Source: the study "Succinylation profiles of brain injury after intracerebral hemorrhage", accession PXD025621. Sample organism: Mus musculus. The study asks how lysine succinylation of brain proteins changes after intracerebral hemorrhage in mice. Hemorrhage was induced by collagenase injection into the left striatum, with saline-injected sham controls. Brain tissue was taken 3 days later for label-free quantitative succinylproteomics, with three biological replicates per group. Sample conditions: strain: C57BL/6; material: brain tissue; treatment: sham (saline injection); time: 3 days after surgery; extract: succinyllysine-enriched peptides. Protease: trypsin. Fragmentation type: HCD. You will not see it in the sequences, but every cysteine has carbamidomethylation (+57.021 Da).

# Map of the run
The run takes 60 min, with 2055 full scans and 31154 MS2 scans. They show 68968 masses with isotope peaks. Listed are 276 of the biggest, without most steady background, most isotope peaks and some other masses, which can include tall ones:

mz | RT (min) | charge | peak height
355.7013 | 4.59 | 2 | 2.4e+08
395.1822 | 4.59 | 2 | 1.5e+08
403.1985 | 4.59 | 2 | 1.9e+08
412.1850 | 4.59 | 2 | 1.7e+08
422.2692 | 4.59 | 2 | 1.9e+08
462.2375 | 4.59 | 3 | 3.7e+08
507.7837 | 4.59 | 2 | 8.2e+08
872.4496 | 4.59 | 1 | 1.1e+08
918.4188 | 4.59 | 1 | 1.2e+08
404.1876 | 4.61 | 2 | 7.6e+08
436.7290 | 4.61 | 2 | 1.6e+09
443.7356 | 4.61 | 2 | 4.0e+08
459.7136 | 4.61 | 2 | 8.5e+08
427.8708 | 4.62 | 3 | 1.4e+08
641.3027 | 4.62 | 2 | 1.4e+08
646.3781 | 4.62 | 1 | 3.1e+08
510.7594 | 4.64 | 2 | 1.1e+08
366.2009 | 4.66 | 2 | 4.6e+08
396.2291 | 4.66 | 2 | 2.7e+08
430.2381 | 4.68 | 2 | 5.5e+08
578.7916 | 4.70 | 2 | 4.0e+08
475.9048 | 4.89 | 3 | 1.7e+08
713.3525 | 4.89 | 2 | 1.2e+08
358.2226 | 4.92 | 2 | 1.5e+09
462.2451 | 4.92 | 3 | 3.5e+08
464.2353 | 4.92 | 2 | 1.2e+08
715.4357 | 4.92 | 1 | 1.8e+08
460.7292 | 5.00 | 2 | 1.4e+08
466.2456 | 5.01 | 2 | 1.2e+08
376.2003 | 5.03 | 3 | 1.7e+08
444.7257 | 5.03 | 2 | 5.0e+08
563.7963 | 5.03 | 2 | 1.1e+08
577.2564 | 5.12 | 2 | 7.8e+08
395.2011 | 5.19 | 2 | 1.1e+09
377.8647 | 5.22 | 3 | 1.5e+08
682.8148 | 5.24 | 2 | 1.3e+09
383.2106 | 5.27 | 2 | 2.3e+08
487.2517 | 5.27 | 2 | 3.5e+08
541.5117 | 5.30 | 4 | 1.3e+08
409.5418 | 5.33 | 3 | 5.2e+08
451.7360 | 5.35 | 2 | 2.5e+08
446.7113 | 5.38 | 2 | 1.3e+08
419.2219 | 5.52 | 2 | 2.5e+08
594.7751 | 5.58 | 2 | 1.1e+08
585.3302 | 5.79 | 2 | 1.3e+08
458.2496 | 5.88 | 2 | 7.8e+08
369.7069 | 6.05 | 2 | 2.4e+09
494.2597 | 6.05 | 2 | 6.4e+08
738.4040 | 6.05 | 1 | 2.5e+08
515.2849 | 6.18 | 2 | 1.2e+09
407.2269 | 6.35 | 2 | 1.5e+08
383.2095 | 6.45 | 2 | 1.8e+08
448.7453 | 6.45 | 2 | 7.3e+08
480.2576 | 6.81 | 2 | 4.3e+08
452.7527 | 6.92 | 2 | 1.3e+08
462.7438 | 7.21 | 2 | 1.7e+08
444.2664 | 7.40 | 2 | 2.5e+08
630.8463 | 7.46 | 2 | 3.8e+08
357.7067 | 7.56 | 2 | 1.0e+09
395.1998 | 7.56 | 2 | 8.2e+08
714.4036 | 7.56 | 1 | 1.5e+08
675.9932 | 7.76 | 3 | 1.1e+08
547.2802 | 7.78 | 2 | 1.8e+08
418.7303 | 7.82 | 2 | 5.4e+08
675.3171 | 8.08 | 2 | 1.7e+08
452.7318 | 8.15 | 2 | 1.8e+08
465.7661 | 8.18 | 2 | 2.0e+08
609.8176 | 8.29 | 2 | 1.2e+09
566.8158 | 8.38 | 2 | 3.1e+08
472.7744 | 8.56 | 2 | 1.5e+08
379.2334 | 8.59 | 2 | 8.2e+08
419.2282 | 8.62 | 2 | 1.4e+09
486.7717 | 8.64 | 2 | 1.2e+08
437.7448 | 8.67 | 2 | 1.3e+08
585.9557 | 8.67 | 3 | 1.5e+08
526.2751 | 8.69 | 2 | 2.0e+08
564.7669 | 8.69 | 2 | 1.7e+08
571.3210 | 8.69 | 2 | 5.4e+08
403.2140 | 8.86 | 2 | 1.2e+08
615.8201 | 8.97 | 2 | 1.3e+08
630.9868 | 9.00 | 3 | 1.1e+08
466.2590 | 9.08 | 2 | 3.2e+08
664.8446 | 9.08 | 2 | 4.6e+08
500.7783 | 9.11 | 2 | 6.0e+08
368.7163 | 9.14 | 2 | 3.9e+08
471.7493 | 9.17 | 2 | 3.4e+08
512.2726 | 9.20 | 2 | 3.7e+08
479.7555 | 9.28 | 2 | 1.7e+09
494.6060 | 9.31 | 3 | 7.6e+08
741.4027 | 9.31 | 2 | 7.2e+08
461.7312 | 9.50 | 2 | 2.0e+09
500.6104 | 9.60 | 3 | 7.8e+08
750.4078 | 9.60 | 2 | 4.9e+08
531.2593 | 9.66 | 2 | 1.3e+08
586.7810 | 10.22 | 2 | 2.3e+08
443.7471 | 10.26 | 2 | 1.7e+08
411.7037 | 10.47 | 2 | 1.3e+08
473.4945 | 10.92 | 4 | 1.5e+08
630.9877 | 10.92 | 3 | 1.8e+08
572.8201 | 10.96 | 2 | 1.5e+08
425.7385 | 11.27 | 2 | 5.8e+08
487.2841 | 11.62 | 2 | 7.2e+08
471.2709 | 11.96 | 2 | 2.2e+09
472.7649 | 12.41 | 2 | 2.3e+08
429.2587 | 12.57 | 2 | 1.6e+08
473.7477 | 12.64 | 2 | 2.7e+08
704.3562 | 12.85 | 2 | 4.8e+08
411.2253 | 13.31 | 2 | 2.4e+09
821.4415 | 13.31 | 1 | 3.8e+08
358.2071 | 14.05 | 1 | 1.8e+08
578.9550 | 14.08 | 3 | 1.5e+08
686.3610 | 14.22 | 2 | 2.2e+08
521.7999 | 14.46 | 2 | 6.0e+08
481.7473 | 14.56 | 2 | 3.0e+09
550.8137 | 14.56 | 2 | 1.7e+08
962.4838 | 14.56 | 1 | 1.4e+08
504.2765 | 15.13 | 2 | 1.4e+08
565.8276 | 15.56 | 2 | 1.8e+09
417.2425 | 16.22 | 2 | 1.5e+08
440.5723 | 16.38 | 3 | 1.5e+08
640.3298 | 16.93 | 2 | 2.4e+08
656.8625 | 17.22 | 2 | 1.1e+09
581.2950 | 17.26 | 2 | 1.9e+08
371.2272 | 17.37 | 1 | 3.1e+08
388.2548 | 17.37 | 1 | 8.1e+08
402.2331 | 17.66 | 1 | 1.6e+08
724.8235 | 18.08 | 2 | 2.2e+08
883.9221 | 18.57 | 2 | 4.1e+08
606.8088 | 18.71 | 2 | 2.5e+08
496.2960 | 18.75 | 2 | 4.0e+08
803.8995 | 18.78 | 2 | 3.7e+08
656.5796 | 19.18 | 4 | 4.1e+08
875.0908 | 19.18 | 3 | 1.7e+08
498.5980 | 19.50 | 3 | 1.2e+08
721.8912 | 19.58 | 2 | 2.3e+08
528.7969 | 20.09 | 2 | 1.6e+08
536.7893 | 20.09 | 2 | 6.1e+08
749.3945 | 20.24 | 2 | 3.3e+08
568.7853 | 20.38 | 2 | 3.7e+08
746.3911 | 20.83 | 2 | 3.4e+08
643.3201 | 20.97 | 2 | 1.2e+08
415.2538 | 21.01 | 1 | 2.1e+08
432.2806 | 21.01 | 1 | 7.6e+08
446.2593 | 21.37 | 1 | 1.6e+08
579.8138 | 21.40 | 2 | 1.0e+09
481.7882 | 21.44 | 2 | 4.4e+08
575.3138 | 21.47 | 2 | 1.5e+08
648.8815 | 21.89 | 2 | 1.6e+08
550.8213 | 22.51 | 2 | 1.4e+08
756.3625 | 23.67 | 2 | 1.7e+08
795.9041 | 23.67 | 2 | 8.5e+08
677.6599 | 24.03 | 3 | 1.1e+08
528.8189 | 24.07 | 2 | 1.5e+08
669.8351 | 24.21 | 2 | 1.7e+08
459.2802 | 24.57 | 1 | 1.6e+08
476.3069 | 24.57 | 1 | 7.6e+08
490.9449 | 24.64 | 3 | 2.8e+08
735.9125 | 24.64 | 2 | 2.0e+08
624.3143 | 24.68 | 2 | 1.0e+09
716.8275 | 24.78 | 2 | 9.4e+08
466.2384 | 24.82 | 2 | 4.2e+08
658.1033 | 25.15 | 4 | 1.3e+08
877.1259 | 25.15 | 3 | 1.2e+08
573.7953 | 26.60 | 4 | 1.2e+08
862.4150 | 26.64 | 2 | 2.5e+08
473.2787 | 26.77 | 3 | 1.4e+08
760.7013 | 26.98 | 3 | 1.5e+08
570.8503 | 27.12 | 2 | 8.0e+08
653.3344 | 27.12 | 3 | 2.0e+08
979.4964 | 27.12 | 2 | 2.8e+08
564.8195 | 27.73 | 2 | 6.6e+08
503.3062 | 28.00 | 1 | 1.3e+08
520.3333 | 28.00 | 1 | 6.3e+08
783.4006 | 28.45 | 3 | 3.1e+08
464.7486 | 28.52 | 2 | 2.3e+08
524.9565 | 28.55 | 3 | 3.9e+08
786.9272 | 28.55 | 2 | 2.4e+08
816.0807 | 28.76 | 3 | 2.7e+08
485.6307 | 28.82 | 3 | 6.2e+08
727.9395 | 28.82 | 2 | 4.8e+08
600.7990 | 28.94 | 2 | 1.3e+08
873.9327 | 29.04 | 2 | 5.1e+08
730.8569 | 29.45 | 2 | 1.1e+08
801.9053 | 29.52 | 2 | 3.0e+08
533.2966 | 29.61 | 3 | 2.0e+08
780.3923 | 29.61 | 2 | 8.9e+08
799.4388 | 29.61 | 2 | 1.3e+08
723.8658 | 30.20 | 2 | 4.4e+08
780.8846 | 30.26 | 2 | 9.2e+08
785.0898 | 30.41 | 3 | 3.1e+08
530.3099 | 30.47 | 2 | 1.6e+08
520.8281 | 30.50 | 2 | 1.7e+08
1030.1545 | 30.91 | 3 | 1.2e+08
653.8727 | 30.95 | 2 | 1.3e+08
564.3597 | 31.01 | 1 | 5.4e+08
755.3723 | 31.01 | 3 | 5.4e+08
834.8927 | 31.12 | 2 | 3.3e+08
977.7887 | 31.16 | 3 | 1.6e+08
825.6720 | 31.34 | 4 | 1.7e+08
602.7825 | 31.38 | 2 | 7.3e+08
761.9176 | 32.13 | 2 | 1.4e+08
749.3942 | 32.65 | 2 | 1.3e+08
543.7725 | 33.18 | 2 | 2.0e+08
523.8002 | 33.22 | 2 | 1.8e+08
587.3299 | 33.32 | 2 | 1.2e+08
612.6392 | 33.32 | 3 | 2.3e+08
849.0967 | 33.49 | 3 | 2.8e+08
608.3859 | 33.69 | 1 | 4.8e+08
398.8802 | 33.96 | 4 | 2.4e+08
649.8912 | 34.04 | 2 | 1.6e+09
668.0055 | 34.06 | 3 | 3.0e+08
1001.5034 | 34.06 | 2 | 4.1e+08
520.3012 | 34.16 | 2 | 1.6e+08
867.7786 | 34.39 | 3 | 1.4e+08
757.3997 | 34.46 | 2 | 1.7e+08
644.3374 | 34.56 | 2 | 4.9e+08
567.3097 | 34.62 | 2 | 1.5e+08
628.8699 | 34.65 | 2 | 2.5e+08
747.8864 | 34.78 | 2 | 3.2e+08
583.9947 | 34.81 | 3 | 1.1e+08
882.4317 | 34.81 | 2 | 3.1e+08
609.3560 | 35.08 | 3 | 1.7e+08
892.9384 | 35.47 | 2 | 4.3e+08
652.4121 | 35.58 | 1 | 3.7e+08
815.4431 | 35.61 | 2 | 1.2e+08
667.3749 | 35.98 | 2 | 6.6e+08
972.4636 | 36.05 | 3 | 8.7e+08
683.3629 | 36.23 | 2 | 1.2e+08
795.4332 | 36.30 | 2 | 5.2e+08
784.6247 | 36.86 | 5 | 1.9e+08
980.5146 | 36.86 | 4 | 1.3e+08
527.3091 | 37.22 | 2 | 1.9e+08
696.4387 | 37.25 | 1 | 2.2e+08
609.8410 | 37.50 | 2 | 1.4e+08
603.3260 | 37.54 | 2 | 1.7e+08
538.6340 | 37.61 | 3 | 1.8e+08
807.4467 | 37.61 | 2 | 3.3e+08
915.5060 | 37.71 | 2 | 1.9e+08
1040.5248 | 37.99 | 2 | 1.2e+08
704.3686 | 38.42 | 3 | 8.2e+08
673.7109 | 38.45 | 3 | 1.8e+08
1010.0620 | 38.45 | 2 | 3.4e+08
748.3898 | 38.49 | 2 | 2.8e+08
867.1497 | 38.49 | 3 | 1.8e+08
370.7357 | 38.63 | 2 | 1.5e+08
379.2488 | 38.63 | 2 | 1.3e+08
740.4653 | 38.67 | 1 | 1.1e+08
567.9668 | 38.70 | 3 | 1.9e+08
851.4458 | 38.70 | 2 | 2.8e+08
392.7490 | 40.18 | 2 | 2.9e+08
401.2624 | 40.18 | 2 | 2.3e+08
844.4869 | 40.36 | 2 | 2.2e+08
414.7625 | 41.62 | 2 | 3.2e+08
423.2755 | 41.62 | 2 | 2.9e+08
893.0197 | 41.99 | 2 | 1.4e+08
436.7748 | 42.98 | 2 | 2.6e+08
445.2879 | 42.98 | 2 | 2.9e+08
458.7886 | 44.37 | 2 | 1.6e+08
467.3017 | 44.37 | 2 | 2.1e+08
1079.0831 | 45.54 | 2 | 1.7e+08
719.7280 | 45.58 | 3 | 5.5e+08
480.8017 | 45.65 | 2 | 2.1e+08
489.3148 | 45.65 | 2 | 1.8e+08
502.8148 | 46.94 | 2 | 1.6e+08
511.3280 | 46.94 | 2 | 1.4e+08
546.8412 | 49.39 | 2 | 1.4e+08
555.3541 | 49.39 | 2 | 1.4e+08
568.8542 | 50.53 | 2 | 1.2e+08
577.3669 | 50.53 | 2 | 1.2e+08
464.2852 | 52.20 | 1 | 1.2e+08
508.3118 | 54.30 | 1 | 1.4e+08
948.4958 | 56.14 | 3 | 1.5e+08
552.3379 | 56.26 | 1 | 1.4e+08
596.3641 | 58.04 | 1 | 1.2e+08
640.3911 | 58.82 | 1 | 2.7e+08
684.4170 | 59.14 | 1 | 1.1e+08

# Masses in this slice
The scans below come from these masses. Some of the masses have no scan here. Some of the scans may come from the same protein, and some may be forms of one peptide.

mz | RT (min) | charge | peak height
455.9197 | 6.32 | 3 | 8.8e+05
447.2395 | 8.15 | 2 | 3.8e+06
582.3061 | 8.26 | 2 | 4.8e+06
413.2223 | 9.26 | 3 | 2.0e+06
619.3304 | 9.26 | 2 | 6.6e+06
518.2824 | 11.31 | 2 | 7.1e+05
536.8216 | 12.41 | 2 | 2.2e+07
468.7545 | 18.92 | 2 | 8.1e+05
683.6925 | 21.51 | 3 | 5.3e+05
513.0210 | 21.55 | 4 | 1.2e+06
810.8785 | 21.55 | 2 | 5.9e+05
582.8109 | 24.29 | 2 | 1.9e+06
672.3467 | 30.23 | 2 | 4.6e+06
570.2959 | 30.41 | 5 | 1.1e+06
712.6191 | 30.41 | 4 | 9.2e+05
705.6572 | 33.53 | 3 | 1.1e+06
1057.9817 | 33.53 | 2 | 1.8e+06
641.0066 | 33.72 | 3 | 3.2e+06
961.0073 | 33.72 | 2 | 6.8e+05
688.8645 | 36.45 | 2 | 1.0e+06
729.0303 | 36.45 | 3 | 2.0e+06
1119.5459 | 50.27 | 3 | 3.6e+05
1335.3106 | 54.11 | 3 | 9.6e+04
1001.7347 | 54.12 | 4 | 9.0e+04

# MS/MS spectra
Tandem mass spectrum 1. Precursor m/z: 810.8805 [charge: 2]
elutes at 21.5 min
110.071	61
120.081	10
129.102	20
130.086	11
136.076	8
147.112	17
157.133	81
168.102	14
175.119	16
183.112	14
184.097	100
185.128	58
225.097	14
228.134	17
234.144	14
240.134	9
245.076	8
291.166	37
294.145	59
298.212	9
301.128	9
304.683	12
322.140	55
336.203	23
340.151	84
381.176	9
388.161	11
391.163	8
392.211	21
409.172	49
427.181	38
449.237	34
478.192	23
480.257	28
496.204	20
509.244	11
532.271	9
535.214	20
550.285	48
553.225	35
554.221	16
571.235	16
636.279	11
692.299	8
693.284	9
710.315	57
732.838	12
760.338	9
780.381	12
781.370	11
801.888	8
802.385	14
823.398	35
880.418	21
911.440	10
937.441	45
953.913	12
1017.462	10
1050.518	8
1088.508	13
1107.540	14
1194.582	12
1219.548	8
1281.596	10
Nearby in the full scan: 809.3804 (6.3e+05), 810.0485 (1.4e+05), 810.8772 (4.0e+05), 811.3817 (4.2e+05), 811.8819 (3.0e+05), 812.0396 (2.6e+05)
Proposed peptides: {"[Gln->pyro-Glu]-QK[Succinyl]SSGLNLCTGTGSK": "99%"}
From: NAD kinase 2, mitochondrial (Nadk2, Q8C5H8)
Peak labels: y1-H2O = 129.102, y1-NH3 = 130.086, y1 = 147.112, internal LN = 228.134, y2 = 234.144, y3 = 291.166, b2-H2O = 322.140, b2 = 340.151, internal NLC = 388.161, y4 = 392.211, b3-H2O = 409.172, b3 = 427.181, y5 = 449.237, b4-H2O = 496.204, y6-H2O = 532.271, y6 = 550.285, b5-H2O = 553.225, b5 = 571.235, y7-H2O = 692.299, y7-NH3 = 693.284, y7 = 710.315, precursor-H2O 2+ = 801.888, precursor-H2O 2+ isotope = 802.385, y8 = 823.398, b8 = 911.440, y9 = 937.441, y10 = 1050.518, y11 = 1107.540, y12 = 1194.582, y13 = 1281.596

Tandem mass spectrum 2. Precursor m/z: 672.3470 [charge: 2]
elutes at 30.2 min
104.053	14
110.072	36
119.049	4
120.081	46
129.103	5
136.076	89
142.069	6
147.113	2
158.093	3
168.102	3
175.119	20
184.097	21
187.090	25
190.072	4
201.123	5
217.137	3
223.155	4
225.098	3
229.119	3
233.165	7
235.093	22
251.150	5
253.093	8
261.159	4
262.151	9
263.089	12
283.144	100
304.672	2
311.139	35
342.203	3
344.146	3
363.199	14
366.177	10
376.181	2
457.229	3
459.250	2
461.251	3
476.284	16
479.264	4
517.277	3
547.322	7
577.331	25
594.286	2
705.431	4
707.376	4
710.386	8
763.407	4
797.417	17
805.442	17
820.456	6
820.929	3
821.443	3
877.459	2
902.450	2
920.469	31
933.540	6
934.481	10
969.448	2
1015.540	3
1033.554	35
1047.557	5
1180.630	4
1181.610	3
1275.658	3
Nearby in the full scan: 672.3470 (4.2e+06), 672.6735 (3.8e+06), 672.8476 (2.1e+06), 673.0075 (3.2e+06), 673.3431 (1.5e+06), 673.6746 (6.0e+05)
Proposed peptides: {"YFLDK[Succinyl]TLTSR": "99%"}
From: Branched-chain alpha-ketoacid dehydrogenase kinase (Bckdk, O55028)
Peak labels: F immonium = 120.081, Y immonium = 136.076, y1-NH3 = 158.093, y1 = 175.119, internal LD-CO = 201.123, internal LD = 229.119, internal FL-CO = 233.165, internal FL = 261.159, y2 = 262.151, a2 = 283.144, b2 = 311.139, internal DK[Succinyl] = 344.146, y3 = 363.199, internal LDK[Succinyl] = 457.229, y4 = 476.284, y8 2+ = 517.277, y5 = 577.331, y6 = 805.442, y7-H2O = 902.450, y7 = 920.469, y8-H2O = 1015.540, y8 = 1033.554, y9 = 1180.630

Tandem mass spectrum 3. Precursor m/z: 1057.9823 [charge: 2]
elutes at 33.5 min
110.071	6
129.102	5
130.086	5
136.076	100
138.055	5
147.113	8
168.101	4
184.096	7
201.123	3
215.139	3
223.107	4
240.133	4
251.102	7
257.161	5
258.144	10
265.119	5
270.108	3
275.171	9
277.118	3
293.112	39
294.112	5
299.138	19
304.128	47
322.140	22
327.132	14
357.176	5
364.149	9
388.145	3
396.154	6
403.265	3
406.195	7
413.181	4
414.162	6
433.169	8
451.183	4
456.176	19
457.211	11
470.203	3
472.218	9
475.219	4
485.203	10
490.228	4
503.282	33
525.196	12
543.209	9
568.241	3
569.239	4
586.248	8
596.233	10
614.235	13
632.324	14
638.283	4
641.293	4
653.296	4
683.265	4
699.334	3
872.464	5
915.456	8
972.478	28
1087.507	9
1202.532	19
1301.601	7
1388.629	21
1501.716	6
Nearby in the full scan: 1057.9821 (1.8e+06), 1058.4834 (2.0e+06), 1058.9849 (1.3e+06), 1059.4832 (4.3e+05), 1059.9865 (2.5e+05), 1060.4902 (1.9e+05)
Proposed peptides: {"ASYYEISVDDGPWEK[Succinyl]QK": "99%"}
From: NAD kinase 2, mitochondrial (Nadk2, Q8C5H8)
Peak labels: y1-H2O = 129.102, y1-NH3 = 130.086, Y immonium = 136.076, y1 = 147.113, internal IS = 201.123, internal SY-CO = 223.107, internal SY = 251.102, y2-H2O = 257.161, y2-NH3 = 258.144, internal YE-CO = 265.119, internal DGP = 270.108, y2 = 275.171, internal YE = 293.112, internal YY-CO = 299.138, b3-H2O = 304.128, b3 = 322.140, internal YY = 327.132, internal K[Succinyl]Q = 357.176, internal SYY-H2O = 396.154, internal YEI = 406.195, internal PWE = 413.181, internal SYY = 414.162, internal YYE = 456.176, a4 = 457.211, internal GPWE = 470.203, b4 = 485.203, y3 = 503.282, internal SYYE = 543.209, b5-H2O = 596.233, y4 = 632.324, internal PWEK[Succinyl] = 641.293, y6 = 915.456, y7 = 972.478, y8 = 1087.507, y9 = 1202.532, y10 = 1301.601, y11 = 1388.629, y12 = 1501.716

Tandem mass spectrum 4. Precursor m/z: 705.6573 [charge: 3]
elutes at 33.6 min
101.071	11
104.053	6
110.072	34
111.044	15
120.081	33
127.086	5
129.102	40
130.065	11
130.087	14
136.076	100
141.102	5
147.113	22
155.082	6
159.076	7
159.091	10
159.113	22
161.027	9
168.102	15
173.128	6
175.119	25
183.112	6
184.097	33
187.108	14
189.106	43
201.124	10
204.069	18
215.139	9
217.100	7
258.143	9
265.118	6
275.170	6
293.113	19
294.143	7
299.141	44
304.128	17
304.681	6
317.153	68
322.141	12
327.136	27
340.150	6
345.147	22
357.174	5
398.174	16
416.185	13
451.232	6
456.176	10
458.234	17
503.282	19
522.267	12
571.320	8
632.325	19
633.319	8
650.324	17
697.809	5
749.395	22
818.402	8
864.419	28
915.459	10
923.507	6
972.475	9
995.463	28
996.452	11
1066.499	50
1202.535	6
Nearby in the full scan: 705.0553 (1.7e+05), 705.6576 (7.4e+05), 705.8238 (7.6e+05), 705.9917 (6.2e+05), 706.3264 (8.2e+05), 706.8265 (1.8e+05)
Same neutral mass as scan 3, in a different charge state and at about the same time. Shared peaks include that scan's b3, y1, y2, y3, y4, y6, y7 and y9.
Proposed peptides: {"ASYYEISVDDGPWEK[Succinyl]QK": "99%"}
From: NAD kinase 2, mitochondrial (Nadk2, Q8C5H8)
Peak labels: Q immonium = 101.071, y1-H2O = 129.102, y1-NH3 = 130.087, Y immonium = 136.076, y1 = 147.113, b2 = 159.076, W immonium = 159.091, y2-NH3 = 258.143, y2 = 275.170, a3 = 294.143, b3-H2O = 304.128, b3 = 322.141, internal YYE = 456.176, y6 2+ = 458.234, y3 = 503.282, y4 = 632.325, y5 = 818.402, y6 = 915.459, y7 = 972.475, y9 = 1202.535

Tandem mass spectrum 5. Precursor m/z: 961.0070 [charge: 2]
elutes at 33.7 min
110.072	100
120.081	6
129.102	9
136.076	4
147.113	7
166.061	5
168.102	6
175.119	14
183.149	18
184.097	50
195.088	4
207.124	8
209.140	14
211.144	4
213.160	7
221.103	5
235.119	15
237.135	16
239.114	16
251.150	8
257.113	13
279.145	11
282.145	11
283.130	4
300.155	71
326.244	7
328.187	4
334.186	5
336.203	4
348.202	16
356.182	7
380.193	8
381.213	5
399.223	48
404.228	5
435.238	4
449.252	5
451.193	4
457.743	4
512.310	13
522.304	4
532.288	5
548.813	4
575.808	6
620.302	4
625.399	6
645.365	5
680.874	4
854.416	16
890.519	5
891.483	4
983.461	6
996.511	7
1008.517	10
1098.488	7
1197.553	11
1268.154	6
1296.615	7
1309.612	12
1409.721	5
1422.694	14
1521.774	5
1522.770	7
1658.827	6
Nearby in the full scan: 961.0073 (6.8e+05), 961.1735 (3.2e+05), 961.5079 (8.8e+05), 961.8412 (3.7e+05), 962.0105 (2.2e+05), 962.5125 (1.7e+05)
Proposed peptides: {"AK[Succinyl]VLLVVDEPHTDWAK": "99%"}
From: Synapsin-2 (Syn2, Q64332)
Peak labels: H immonium = 110.072, y1-H2O = 129.102, y1 = 147.113, internal PH-CO = 207.124, internal VL = 213.160, internal HT-H2O = 221.103, internal PH = 235.119, internal HT = 239.114, b2-H2O = 282.145, b2-NH3 = 283.130, b2 = 300.155, internal VLL = 326.244, internal K[Succinyl]V = 328.187, b3-H2O = 381.213, b3 = 399.223, y3 = 404.228, internal PHTD = 451.193, b4 = 512.310, y5 = 620.302, b5 = 625.399, y7 = 854.416, y8 = 983.461, y9 = 1098.488, y10 = 1197.553, y11 = 1296.615, y12 = 1409.721, y13 = 1522.770

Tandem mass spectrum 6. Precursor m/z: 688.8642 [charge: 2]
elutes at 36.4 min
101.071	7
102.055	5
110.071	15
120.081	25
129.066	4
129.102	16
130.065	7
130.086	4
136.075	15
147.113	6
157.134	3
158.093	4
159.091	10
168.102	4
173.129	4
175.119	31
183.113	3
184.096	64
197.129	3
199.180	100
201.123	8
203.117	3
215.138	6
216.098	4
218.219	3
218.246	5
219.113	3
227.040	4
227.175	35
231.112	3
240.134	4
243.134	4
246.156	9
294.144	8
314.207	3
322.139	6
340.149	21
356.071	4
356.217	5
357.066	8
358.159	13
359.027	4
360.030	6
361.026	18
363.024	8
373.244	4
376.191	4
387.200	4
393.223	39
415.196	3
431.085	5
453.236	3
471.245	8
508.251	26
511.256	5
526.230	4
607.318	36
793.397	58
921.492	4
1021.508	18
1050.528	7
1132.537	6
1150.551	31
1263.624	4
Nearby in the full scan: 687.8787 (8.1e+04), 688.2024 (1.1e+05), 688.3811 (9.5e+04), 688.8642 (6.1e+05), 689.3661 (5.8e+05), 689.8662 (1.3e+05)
Proposed peptides: {"IIEK[Succinyl]WVDFAR": "99%"}
From: Branched-chain alpha-ketoacid dehydrogenase kinase (Bckdk, O55028)
Peak labels: E immonium = 102.055, F immonium = 120.081, y1-NH3 = 158.093, W immonium = 159.091, y1 = 175.119, a2 = 199.180, internal IE-CO = 215.138, internal FA = 219.113, b2 = 227.175, internal IE = 243.134, y2 = 246.156, internal EK[Succinyl]-H2O = 340.149, b3 = 356.217, internal EK[Succinyl] = 358.159, internal K[Succinyl]W-CO = 387.200, y3 = 393.223, internal K[Succinyl]W = 415.196, internal IEK[Succinyl]-H2O = 453.236, internal IEK[Succinyl] = 471.245, y4 = 508.251, y7 2+ = 511.256, y5 = 607.318, y6 = 793.397, y7 = 1021.508, y8-H2O = 1132.537, y8 = 1150.551, y9 = 1263.624

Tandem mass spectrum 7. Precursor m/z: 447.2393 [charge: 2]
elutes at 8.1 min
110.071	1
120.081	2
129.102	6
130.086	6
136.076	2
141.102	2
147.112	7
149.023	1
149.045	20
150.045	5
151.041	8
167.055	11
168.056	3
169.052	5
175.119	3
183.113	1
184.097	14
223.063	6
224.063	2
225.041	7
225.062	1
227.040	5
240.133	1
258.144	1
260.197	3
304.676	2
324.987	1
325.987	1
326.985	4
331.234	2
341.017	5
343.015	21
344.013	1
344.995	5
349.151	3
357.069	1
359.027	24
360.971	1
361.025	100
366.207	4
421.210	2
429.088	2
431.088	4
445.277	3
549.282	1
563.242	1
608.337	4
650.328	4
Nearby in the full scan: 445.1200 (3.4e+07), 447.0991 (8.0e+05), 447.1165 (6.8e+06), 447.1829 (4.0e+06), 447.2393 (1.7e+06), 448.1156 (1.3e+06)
Proposed peptides: {"GQYDVAIK": "50%"}
From: Tyrosine-protein kinase BTK (Btk, P35991), if the peptide is right
Peak labels: y1-H2O = 129.102, y1-NH3 = 130.086, Y immonium = 136.076, y1 = 147.112, y2 = 260.197, y3 = 331.234, b3 = 349.151, b5 = 563.242

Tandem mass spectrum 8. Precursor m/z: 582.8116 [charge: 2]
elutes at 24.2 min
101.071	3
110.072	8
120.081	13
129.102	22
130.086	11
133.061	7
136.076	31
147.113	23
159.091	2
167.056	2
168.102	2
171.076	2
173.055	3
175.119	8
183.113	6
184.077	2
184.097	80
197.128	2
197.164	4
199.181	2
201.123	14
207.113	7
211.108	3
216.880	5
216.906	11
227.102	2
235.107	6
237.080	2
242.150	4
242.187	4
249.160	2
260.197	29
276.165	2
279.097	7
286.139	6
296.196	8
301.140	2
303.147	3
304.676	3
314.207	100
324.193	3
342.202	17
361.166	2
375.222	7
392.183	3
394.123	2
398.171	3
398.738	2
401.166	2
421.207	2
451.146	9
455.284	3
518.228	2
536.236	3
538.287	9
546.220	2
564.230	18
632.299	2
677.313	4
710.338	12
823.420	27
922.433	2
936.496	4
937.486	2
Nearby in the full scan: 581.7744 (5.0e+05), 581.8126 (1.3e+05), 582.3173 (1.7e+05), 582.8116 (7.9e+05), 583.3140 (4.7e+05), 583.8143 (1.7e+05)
Proposed peptides: {"K[Succinyl]ILGDYDIK": "99%"}
From: Synapsin-2 (Syn2, Q64332)
Peak labels: y1-H2O = 129.102, y1-NH3 = 130.086, Y immonium = 136.076, y1 = 147.113, internal GD = 173.055, a1 = 201.123, y2-H2O = 242.187, y2 = 260.197, internal DY = 279.097, internal LGD = 286.139, a2 = 314.207, b2-H2O = 324.193, b2 = 342.202, y3 = 375.222, internal YDI = 392.183, internal DYD = 394.123, internal GDYD = 451.146, b3 = 455.284, y4 = 538.287, y6 = 710.338, y7 = 823.420, y8 = 936.496

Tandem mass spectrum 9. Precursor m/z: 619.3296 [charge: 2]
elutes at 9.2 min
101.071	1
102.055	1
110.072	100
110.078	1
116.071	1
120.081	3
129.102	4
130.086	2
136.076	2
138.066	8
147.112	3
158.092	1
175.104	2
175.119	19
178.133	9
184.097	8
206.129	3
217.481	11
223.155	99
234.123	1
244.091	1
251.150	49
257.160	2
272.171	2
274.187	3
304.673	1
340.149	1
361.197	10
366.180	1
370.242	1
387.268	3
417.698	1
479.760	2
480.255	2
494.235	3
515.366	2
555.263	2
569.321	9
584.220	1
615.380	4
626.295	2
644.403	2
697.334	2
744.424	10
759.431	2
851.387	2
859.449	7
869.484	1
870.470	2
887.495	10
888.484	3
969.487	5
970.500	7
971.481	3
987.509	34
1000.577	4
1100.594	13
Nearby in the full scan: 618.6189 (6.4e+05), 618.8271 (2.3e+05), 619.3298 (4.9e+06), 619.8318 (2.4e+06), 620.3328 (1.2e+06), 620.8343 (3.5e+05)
Proposed peptides: {"HIQDEK[Succinyl]LVR": "99%"}
From: Branched-chain alpha-ketoacid dehydrogenase kinase (Bckdk, O55028)
Peak labels: Q immonium = 101.071, E immonium = 102.055, H immonium = 110.072, y1-NH3 = 158.092, y1 = 175.119, a2 = 223.155, internal QD = 244.091, b2 = 251.150, y2-NH3 = 257.160, y2 = 274.187, b3-H2O = 361.197, y3-NH3 = 370.242, y3 = 387.268, b4 = 494.235, y4 = 615.380, y5 = 744.424, b6 = 851.387, y6 = 859.449, y7 = 987.509, y8 = 1100.594

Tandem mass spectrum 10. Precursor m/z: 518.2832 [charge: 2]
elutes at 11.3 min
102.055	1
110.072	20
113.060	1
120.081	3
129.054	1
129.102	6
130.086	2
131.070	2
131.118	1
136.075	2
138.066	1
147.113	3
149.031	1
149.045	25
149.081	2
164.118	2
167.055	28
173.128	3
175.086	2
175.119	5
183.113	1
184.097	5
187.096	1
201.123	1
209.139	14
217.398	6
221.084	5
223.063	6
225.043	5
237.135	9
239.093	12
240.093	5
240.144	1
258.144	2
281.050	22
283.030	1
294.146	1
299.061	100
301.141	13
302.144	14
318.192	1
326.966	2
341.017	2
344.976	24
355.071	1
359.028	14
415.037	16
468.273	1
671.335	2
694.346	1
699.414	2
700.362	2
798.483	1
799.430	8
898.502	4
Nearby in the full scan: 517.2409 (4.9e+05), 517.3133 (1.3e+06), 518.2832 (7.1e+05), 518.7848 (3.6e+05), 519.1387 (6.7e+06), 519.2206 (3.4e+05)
Proposed peptides: {"HVVEGLEPR": "90%"}
From: Fibronectin type 3 and ankyrin repeat domains 1 protein (Fank1, Q9DAM9)
Peak labels: E immonium = 102.055, H immonium = 110.072, y1 = 175.119, a2 = 209.139, b2 = 237.135, b3-H2O = 318.192, y6 = 700.362, y7 = 799.430, y8 = 898.502

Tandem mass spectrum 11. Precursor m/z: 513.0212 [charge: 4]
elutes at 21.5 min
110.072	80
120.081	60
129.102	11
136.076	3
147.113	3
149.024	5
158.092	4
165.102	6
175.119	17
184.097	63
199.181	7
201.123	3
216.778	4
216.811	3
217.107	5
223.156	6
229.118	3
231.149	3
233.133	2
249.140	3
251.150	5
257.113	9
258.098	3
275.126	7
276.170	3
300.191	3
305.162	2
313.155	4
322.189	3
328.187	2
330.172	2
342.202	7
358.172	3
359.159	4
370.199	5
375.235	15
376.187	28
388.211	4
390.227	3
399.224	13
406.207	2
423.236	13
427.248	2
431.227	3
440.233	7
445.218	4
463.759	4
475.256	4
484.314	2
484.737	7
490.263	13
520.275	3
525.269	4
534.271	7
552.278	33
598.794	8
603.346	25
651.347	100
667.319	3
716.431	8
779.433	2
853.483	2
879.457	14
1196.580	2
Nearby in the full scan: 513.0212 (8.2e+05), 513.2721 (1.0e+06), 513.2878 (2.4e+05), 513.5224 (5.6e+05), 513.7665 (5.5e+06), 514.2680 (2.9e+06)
Proposed peptides: {"HHIHTK[Succinyl]NVEHIIDSLR": "99%"}
From: NAD kinase 2, mitochondrial (Nadk2, Q8C5H8)
Peak labels: H immonium = 110.072, y1-NH3 = 158.092, y1 = 175.119, b2-H2O = 257.113, b2 = 275.126, internal IID = 342.202, b3-H2O = 370.199, y3 = 375.235, b3 = 388.211, y10 3+ = 399.224, y7 2+ = 427.248, b10 3+ = 445.218, y11 3+ = 475.256, b7 2+ = 484.737, y4 = 490.263, b4 = 525.269, b8 2+ = 534.271, b9 2+ = 598.794, y5 = 603.346, b10 2+ = 667.319, y6 = 716.431, y7 = 853.483, y14-NH3 2+ = 879.457, b9 = 1196.580

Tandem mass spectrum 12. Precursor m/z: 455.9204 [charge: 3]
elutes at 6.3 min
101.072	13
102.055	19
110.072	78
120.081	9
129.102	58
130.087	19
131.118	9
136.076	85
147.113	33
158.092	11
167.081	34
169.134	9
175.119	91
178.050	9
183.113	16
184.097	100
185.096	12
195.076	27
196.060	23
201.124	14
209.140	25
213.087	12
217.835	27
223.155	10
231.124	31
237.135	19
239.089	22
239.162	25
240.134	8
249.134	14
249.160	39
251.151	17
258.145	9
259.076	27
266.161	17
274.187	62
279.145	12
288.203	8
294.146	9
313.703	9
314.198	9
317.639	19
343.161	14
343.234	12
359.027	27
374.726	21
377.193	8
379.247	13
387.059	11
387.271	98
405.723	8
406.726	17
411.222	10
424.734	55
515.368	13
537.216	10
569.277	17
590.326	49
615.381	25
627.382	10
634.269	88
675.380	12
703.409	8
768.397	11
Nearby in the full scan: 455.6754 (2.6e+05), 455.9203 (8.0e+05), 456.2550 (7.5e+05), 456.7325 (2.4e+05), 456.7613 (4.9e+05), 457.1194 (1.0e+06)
Against scan 9, this peptide measures about 128.09 Da heavier. Recurring here: that scan's y1, y2, y3 and y4. Shifted by that mass: scan 9's b2 to 379.247 (b3 here).
Proposed peptides: {"KHIQDEK[Succinyl]LVR": "99%"}
From: Branched-chain alpha-ketoacid dehydrogenase kinase (Bckdk, O55028)
Peak labels: Q immonium = 101.072, E immonium = 102.055, H immonium = 110.072, y1-NH3 = 158.092, y1 = 175.119, b2-NH3 = 249.134, b2 = 266.161, y2 = 274.187, b3 = 379.247, y3 = 387.271, y4 = 615.381

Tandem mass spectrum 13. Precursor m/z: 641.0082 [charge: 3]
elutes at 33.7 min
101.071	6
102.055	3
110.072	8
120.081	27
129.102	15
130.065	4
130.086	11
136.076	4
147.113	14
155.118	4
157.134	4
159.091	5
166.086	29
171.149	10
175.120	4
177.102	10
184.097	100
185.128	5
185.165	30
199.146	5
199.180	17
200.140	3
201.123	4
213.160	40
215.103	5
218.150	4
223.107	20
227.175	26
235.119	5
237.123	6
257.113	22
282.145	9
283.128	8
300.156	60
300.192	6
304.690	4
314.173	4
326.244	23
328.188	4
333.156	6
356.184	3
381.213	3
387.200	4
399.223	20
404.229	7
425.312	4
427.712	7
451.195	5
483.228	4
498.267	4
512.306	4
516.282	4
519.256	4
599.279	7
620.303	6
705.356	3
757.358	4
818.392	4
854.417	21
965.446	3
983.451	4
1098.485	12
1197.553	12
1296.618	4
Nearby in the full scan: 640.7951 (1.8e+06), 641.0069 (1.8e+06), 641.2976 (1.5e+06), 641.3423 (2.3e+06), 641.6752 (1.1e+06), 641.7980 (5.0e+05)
The same neutral mass as scan 5, at another charge and at about the same time. The peaks in common include that scan's y1, y3, y5, y7, y8, y9, y10 and y11.
Proposed peptides: {"AK[Succinyl]VLLVVDEPHTDWAK": "99%"}
From: Synapsin-2 (Syn2, Q64332)
Peak labels: E immonium = 102.055, H immonium = 110.072, y1-H2O = 129.102, y1-NH3 = 130.086, y1 = 147.113, W immonium = 159.091, y2-H2O = 200.140, y2-NH3 = 201.123, y2 = 218.150, b2-H2O = 282.145, b2-NH3 = 283.128, b2 = 300.156, b5-NH3 2+ = 304.690, internal VVD = 314.173, internal VLL = 326.244, b3-H2O = 381.213, y3-NH3 = 387.200, b3 = 399.223, y3 = 404.229, internal VLLV = 425.312, y7 2+ = 427.712, internal PHTD = 451.195, y8-H2O 2+ = 483.228, b4 = 512.306, y4 = 519.256, y10 2+ = 599.279, y5 = 620.303, y12 2+ = 705.356, y6 = 757.358, y7 = 854.417, y8-H2O = 965.446, y8 = 983.451, y9 = 1098.485, y10 = 1197.553, y11 = 1296.618

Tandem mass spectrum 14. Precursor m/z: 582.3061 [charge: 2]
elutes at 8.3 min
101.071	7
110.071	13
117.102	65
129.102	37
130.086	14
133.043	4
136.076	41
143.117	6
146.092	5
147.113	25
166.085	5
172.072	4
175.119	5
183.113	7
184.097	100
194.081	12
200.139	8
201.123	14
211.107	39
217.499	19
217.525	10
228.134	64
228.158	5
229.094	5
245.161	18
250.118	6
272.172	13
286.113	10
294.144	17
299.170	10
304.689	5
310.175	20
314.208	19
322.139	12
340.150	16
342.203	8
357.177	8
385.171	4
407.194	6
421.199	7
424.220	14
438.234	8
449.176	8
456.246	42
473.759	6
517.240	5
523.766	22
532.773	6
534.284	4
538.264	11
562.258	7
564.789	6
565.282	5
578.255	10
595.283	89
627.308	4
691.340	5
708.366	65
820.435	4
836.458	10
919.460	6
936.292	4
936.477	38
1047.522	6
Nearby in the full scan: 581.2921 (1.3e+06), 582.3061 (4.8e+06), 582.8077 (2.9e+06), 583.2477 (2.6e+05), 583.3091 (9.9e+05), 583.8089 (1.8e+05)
Proposed peptides: {"VQK[Succinyl]IGNNYK": "99%"}
From: Synapsin-2 (Syn2, Q64332)
Peak labels: Q immonium = 101.071, y1-H2O = 129.102, y1-NH3 = 130.086, Y immonium = 136.076, y1 = 147.113, internal GN = 172.072, a2 = 200.139, b2-NH3 = 211.107, b2 = 228.134, internal NN = 229.094, internal GNN = 286.113, y2 = 310.175, internal K[Succinyl]I-CO = 314.208, internal K[Succinyl]I = 342.203, internal QK[Succinyl] = 357.177, y3-NH3 = 407.194, y3 = 424.220, b3-H2O = 438.234, internal GNNY = 449.176, b3 = 456.246, y8 2+ = 532.773, y4 = 538.264, y5-NH3 = 578.255, y5 = 595.283, y6-NH3 = 691.340, y6 = 708.366, y7-NH3 = 919.460, y7 = 936.477

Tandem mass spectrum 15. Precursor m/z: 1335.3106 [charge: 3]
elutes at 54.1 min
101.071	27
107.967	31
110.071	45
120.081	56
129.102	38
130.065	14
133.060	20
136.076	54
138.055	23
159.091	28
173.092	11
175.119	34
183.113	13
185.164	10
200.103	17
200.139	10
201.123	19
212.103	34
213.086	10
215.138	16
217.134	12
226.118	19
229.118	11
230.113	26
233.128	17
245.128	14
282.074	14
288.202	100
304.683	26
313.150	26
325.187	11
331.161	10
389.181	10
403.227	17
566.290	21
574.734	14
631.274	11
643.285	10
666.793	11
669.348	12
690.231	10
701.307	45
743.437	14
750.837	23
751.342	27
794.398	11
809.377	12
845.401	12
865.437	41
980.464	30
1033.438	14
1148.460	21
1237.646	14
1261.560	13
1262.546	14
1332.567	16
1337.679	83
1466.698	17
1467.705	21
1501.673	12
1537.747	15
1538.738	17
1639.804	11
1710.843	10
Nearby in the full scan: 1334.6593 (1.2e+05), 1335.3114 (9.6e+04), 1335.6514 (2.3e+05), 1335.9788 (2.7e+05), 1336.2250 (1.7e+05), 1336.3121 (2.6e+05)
Proposed peptides: {"VENHYDFQDIASVVALTQTYATAEPFIDAK[Succinyl]YDIR": "99%"}
From: Synapsin-2 (Syn2, Q64332)
Peak labels: Q immonium = 101.071, H immonium = 110.071, F immonium = 120.081, Y immonium = 136.076, internal AT = 173.092, y1 = 175.119, a2 = 201.123, internal TQ-H2O = 212.103, internal LT = 215.138, internal PF-CO = 217.134, b2 = 229.118, internal TQ = 230.113, internal PF = 245.128, y2 = 288.202, internal TQT-H2O = 313.150, internal TQT = 331.161, y3 = 403.227, y4 = 566.290, b9 2+ = 574.734, b10 2+ = 631.274, b5 = 643.285, b11 2+ = 666.793, y10 2+ = 669.348, b12-H2O 2+ = 701.307, b13-H2O 2+ = 750.837, b13-NH3 2+ = 751.342, y5 = 794.398, b14 2+ = 809.377, y6 = 865.437, y7 = 980.464, b8 = 1033.438, b9 = 1148.460, b10 = 1261.560, b11 = 1332.567, y10 = 1337.679, y11 = 1466.698, y11 isotope = 1467.705, b13-NH3 = 1501.673, y12 = 1537.747, y12 isotope = 1538.738

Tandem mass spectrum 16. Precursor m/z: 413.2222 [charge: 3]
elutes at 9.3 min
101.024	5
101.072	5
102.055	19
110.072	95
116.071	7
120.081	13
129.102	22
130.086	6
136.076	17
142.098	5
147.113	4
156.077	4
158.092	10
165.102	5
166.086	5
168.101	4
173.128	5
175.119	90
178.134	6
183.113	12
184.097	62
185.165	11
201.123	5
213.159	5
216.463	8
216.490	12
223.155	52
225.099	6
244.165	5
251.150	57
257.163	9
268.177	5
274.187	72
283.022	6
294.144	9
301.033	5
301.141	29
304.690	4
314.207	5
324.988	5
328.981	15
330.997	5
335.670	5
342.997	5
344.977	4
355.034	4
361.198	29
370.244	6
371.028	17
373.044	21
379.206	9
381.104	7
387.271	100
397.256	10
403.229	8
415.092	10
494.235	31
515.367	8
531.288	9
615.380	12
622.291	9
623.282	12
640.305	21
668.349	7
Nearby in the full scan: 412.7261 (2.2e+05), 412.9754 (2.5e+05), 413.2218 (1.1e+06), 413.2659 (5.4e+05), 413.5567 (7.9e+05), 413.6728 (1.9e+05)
Same neutral mass as scan 9, in a different charge state and at about the same time. Shared peaks include that scan's b2, b4, y1, y2, y3 and y4.
Proposed peptides: {"HIQDEK[Succinyl]LVR": "99%"}
From: Branched-chain alpha-ketoacid dehydrogenase kinase (Bckdk, O55028)
Peak labels: Q immonium = 101.072, E immonium = 102.055, H immonium = 110.072, y1-NH3 = 158.092, y1 = 175.119, internal LV-CO = 185.165, internal LV = 213.159, a2 = 223.155, b2 = 251.150, y2-NH3 = 257.163, y2 = 274.187, b3-H2O = 361.198, y3-NH3 = 370.244, b3 = 379.206, y3 = 387.271, b4 = 494.235, y4 = 615.380, b5 = 623.282

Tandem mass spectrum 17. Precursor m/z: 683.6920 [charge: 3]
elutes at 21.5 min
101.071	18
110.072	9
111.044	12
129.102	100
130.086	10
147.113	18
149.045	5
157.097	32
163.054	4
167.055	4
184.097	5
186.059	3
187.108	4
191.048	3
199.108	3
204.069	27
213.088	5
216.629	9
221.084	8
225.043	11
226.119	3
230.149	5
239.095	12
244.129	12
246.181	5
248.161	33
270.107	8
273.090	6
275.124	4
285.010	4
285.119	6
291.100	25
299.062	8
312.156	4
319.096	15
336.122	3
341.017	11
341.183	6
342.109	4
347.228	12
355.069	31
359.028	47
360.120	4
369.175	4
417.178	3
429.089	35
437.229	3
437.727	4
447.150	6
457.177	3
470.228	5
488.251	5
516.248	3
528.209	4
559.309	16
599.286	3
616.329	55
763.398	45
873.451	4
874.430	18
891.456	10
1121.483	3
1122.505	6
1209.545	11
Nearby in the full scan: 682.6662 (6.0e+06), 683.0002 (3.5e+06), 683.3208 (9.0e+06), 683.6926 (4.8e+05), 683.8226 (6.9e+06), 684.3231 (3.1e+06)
Proposed peptides: {"HHIHTK[Succinyl]NVEHIIDSLR": "60%"}
From: NAD kinase 2, mitochondrial (Nadk2, Q8C5H8), if the peptide is right
Peak labels: H immonium = 110.072, b2 = 275.124

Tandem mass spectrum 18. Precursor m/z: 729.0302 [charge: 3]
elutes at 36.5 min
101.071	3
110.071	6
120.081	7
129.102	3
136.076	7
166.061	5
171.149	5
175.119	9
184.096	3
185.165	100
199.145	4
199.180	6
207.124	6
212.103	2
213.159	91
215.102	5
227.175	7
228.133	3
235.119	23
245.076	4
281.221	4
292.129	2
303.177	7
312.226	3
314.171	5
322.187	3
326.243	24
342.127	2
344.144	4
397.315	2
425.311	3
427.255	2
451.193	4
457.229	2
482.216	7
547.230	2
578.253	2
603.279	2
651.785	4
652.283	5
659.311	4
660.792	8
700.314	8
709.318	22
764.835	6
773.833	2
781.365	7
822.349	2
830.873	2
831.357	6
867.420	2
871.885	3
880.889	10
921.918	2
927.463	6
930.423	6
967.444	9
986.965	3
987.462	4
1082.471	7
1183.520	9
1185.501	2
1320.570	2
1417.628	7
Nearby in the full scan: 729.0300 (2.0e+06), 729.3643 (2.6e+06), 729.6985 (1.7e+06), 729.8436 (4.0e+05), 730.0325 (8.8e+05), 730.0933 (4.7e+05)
Proposed peptides: {"VLLVVDEPHTDWAK[Succinyl]CFR": "99%"}
From: Synapsin-2 (Syn2, Q64332)
Peak labels: H immonium = 110.071, F immonium = 120.081, internal VV-CO = 171.149, y1 = 175.119, a2 = 185.165, internal VV = 199.145, internal LL-CO = 199.180, internal PH-CO = 207.124, b2 = 213.159, internal VD = 215.102, internal LL = 227.175, internal PH = 235.119, internal DE = 245.076, internal LVV = 312.226, internal VVD = 314.171, y2 = 322.187, b3 = 326.243, internal DEP = 342.127, internal VDE = 344.144, a4 = 397.315, b4 = 425.311, internal LVVD = 427.255, internal PHTD = 451.193, y3 = 482.216, y9-H2O 2+ = 651.785, y9-NH3 2+ = 652.283, y9 2+ = 660.792, y10-H2O 2+ = 700.314, y10 2+ = 709.318, y11-H2O 2+ = 764.835, y11 2+ = 773.833, y5 = 781.365, y12-H2O 2+ = 822.349, y12 2+ = 831.357, y13-H2O 2+ = 871.885, y13 2+ = 880.889, y14 2+ = 930.423, y6 = 967.444, y15 2+ = 986.965, y15 2+ isotope = 987.462, y7 = 1082.471, y8 = 1183.520, y9 = 1320.570, y10 = 1417.628

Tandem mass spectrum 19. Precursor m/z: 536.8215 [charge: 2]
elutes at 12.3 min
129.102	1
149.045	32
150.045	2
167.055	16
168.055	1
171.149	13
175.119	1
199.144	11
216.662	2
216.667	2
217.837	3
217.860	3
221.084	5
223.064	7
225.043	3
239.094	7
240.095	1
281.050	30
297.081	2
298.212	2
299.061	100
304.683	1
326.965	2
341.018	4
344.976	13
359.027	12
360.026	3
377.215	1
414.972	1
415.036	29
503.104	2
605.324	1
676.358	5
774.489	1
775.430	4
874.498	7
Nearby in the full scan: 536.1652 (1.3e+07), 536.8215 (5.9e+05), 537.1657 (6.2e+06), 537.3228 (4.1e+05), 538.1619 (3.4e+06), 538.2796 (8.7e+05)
Proposed peptides: {"VVVVAK[Succinyl]TTR": "90%"}
From: NAD kinase 2, mitochondrial (Nadk2, Q8C5H8)
Peak labels: a2 = 171.149, y1 = 175.119, b2 = 199.144, b3 = 298.212, y3 = 377.215, y4 = 605.324, y5 = 676.358, y6 = 775.430, y7 = 874.498

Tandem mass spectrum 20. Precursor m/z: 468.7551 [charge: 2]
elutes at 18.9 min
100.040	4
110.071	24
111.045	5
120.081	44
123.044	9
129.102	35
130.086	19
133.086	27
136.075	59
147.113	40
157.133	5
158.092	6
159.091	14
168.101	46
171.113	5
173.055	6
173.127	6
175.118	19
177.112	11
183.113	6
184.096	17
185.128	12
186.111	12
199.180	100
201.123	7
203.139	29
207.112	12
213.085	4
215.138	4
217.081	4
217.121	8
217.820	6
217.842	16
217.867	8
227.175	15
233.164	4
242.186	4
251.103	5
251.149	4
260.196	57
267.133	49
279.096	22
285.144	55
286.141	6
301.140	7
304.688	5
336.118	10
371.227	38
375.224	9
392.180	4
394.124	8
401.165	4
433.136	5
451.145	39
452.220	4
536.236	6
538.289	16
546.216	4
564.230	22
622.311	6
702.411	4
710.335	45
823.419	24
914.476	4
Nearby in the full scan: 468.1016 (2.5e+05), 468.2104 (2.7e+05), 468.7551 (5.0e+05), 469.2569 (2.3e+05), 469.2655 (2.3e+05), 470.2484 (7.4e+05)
Against scan 8, this peptide measures about 228.11 Da lighter. The peaks in common include that scan's y1, y2, y3, y4, y6 and y7. Moved by the same mass: that scan's b3 to 227.175 (b2 here).
Proposed peptides: {"ILGDYDIK": "95%"}
From: Synapsin-2 (Syn2, Q64332)
Peak labels: y1-H2O = 129.102, y1-NH3 = 130.086, Y immonium = 136.075, y1 = 147.113, a2 = 199.180, b2 = 227.175, y2-H2O = 242.186, y2 = 260.196, internal LGD = 286.141, internal GDY = 336.118, y3 = 375.224, internal YDI = 392.180, internal DYD = 394.124, internal GDYD = 451.145, y4 = 538.289, y6 = 710.335, y7 = 823.419

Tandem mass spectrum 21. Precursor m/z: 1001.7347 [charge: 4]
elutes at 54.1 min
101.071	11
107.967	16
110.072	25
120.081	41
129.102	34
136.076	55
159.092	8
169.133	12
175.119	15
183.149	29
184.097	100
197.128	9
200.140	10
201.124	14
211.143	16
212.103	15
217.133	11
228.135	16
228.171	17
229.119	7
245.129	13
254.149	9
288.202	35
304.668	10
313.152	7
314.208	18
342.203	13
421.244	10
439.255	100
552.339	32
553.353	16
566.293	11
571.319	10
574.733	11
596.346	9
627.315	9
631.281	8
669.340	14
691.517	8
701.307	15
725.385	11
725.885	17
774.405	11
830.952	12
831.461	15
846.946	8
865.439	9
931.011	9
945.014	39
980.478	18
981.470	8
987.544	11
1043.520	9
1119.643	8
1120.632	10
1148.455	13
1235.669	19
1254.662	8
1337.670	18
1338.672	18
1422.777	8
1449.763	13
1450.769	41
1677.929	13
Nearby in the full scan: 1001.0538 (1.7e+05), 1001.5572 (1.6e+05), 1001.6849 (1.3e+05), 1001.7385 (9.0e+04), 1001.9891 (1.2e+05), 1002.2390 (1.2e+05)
Same neutral mass as scan 15, at another charge and at about the same time. The peaks in common include that scan's b9 2+, b10 2+, y1, y2, y4, y6, y10 and y10 2+.
Proposed peptides: {"VENHYDFQDIASVVALTQTYATAEPFIDAK[Succinyl]YDIR": "90%"}
From: Synapsin-2 (Syn2, Q64332)
Peak labels: Q immonium = 101.071, H immonium = 110.072, F immonium = 120.081, Y immonium = 136.076, y1 = 175.119, a2 = 201.124, b2 = 229.119, y2 = 288.202, y4 = 566.293, b9 2+ = 574.733, b10 2+ = 631.281, y10 2+ = 669.340, b12-H2O 2+ = 701.307, y6 = 865.439, b9 = 1148.455, y10 = 1337.670, y10 isotope = 1338.672

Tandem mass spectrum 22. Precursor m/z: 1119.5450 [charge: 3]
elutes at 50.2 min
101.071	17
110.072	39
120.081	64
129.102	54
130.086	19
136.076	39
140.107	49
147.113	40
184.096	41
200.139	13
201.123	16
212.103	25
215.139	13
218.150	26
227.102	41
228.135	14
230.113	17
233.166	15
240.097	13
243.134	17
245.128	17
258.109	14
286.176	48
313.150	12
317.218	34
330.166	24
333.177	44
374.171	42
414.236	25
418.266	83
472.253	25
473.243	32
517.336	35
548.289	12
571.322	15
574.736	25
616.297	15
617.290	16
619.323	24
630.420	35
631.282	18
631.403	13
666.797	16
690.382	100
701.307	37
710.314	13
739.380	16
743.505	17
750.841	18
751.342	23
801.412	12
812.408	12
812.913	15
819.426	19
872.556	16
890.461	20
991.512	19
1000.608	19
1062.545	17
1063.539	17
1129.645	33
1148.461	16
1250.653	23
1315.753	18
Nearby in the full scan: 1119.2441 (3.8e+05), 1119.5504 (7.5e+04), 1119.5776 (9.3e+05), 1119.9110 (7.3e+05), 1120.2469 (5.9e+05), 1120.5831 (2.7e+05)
Compared with scan 21, this peptide measures about 647.30 Da lighter. Recurring here: scan 21's b9, b9 2+ and b10 2+. Shifted by that mass: that scan's y6 to 218.150 (y2 here), y10 to 690.382 (y6 here).
Proposed peptides: {"VENHYDFQDIASVVALTQTYATAEPFIDAK": "90%"}
From: Synapsin-2 (Syn2, Q64332)
Peak labels: Q immonium = 101.071, H immonium = 110.072, F immonium = 120.081, y1-H2O = 129.102, y1-NH3 = 130.086, Y immonium = 136.076, y1 = 147.113, y2-H2O = 200.139, a2 = 201.123, y2 = 218.150, internal SVV = 286.176, y3 = 333.177, internal EPF = 374.171, internal ALTQ = 414.236, internal PFID = 473.243, b9 2+ = 574.736, b10 2+ = 631.282, b11 2+ = 666.797, y6 = 690.382, b12-H2O 2+ = 701.307, b12 2+ = 710.314, b13-H2O 2+ = 750.841, b13-H2O 2+ isotope = 751.342, y7-H2O = 801.412, y7 = 819.426, y8 = 890.461, y9 = 991.512, y10 = 1062.545, y10 isotope = 1063.539, b9 = 1148.461

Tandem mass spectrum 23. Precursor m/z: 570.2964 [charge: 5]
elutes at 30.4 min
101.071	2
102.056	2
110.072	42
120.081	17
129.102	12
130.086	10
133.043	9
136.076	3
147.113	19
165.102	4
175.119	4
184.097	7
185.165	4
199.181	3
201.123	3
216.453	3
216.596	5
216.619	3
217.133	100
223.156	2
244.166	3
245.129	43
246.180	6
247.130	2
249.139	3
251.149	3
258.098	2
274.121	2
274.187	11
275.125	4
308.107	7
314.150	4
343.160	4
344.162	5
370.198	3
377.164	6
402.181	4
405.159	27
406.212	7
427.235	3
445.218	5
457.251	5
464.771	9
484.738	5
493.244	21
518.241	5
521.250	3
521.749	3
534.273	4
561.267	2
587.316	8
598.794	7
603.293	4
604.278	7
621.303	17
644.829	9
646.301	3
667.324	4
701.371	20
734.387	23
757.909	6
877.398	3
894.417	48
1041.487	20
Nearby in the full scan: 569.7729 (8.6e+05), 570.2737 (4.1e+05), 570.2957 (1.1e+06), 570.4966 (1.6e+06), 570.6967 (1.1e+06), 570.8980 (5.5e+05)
Relative to scan 11, this peptide measures about 798.39 Da heavier. The peaks in common include that scan's b2, b7 2+, b8 2+, b9 2+, b10 2+, b10 3+ and y1.
Proposed peptides: {"HHIHTK[Succinyl]NVEHIIDSLRDEGIEVR": "90%"}
From: NAD kinase 2, mitochondrial (Nadk2, Q8C5H8)
Peak labels: E immonium = 102.056, H immonium = 110.072, y1 = 175.119, a2 = 247.130, y2 = 274.187, b2 = 275.125, internal NVE = 343.160, b3-H2O = 370.198, b10 3+ = 445.218, b7 2+ = 484.738, b8 2+ = 534.273, y10 2+ = 587.316, b9 2+ = 598.794, y11 2+ = 644.829, b10 2+ = 667.324, y12 2+ = 701.371, y13 2+ = 757.909

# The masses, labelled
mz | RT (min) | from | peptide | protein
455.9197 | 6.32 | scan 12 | KHIQDEK[Succinyl]LVR | Bckdk
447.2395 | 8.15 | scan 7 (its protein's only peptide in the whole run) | GQYDVAIK (uncertain) | Btk, if the peptide is right (rests on one peptide)
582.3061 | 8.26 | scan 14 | VQK[Succinyl]IGNNYK | Syn2
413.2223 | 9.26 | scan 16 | HIQDEK[Succinyl]LVR | Bckdk
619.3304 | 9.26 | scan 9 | HIQDEK[Succinyl]LVR | Bckdk
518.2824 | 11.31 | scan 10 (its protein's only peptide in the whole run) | HVVEGLEPR | Fank1 (rests on one peptide)
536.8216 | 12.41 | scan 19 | VVVVAK[Succinyl]TTR | Nadk2
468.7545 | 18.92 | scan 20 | ILGDYDIK | Syn2
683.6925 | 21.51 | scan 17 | HHIHTK[Succinyl]NVEHIIDSLR (uncertain) | Nadk2, if the peptide is right
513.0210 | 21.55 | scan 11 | HHIHTK[Succinyl]NVEHIIDSLR | Nadk2
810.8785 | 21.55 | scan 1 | [Gln->pyro-Glu]-QK[Succinyl]SSGLNLCTGTGSK | Nadk2
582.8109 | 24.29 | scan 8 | K[Succinyl]ILGDYDIK | Syn2
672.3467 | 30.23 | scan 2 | YFLDK[Succinyl]TLTSR | Bckdk
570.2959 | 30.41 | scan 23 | HHIHTK[Succinyl]NVEHIIDSLRDEGIEVR | Nadk2
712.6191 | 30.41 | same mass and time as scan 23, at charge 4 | HHIHTK[Succinyl]NVEHIIDSLRDEGIEVR | Nadk2
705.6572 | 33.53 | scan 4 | ASYYEISVDDGPWEK[Succinyl]QK | Nadk2
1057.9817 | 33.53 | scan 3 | ASYYEISVDDGPWEK[Succinyl]QK | Nadk2
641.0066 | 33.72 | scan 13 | AK[Succinyl]VLLVVDEPHTDWAK | Syn2
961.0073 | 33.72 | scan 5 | AK[Succinyl]VLLVVDEPHTDWAK | Syn2
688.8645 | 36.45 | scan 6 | IIEK[Succinyl]WVDFAR | Bckdk
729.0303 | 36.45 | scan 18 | VLLVVDEPHTDWAK[Succinyl]CFR | Syn2
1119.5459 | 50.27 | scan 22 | VENHYDFQDIASVVALTQTYATAEPFIDAK | Syn2
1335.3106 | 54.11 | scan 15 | VENHYDFQDIASVVALTQTYATAEPFIDAK[Succinyl]YDIR | Syn2
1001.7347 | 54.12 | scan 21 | VENHYDFQDIASVVALTQTYATAEPFIDAK[Succinyl]YDIR | Syn2

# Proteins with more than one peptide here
- Scans 1, 3, 4, 11, 19 and 23: 5 peptides of NAD kinase 2, mitochondrial (Nadk2, Q8C5H8). These scans cover residues 59-67, 103-125 and 298-327 of its 452 residues. Scan 17 may belong here too.
- Scans 2, 6, 9, 12 and 16: 4 peptides of Branched-chain alpha-ketoacid dehydrogenase kinase (Bckdk, O55028). These scans cover residues 178-197 and 230-239 of its 412 residues.
- Scans 5, 8, 13, 14, 15, 18, 20, 21 and 22: 7 peptides of Synapsin-2 (Syn2, Q64332). These scans cover residues 114-132, 135-143 and 283-325 of its 586 residues.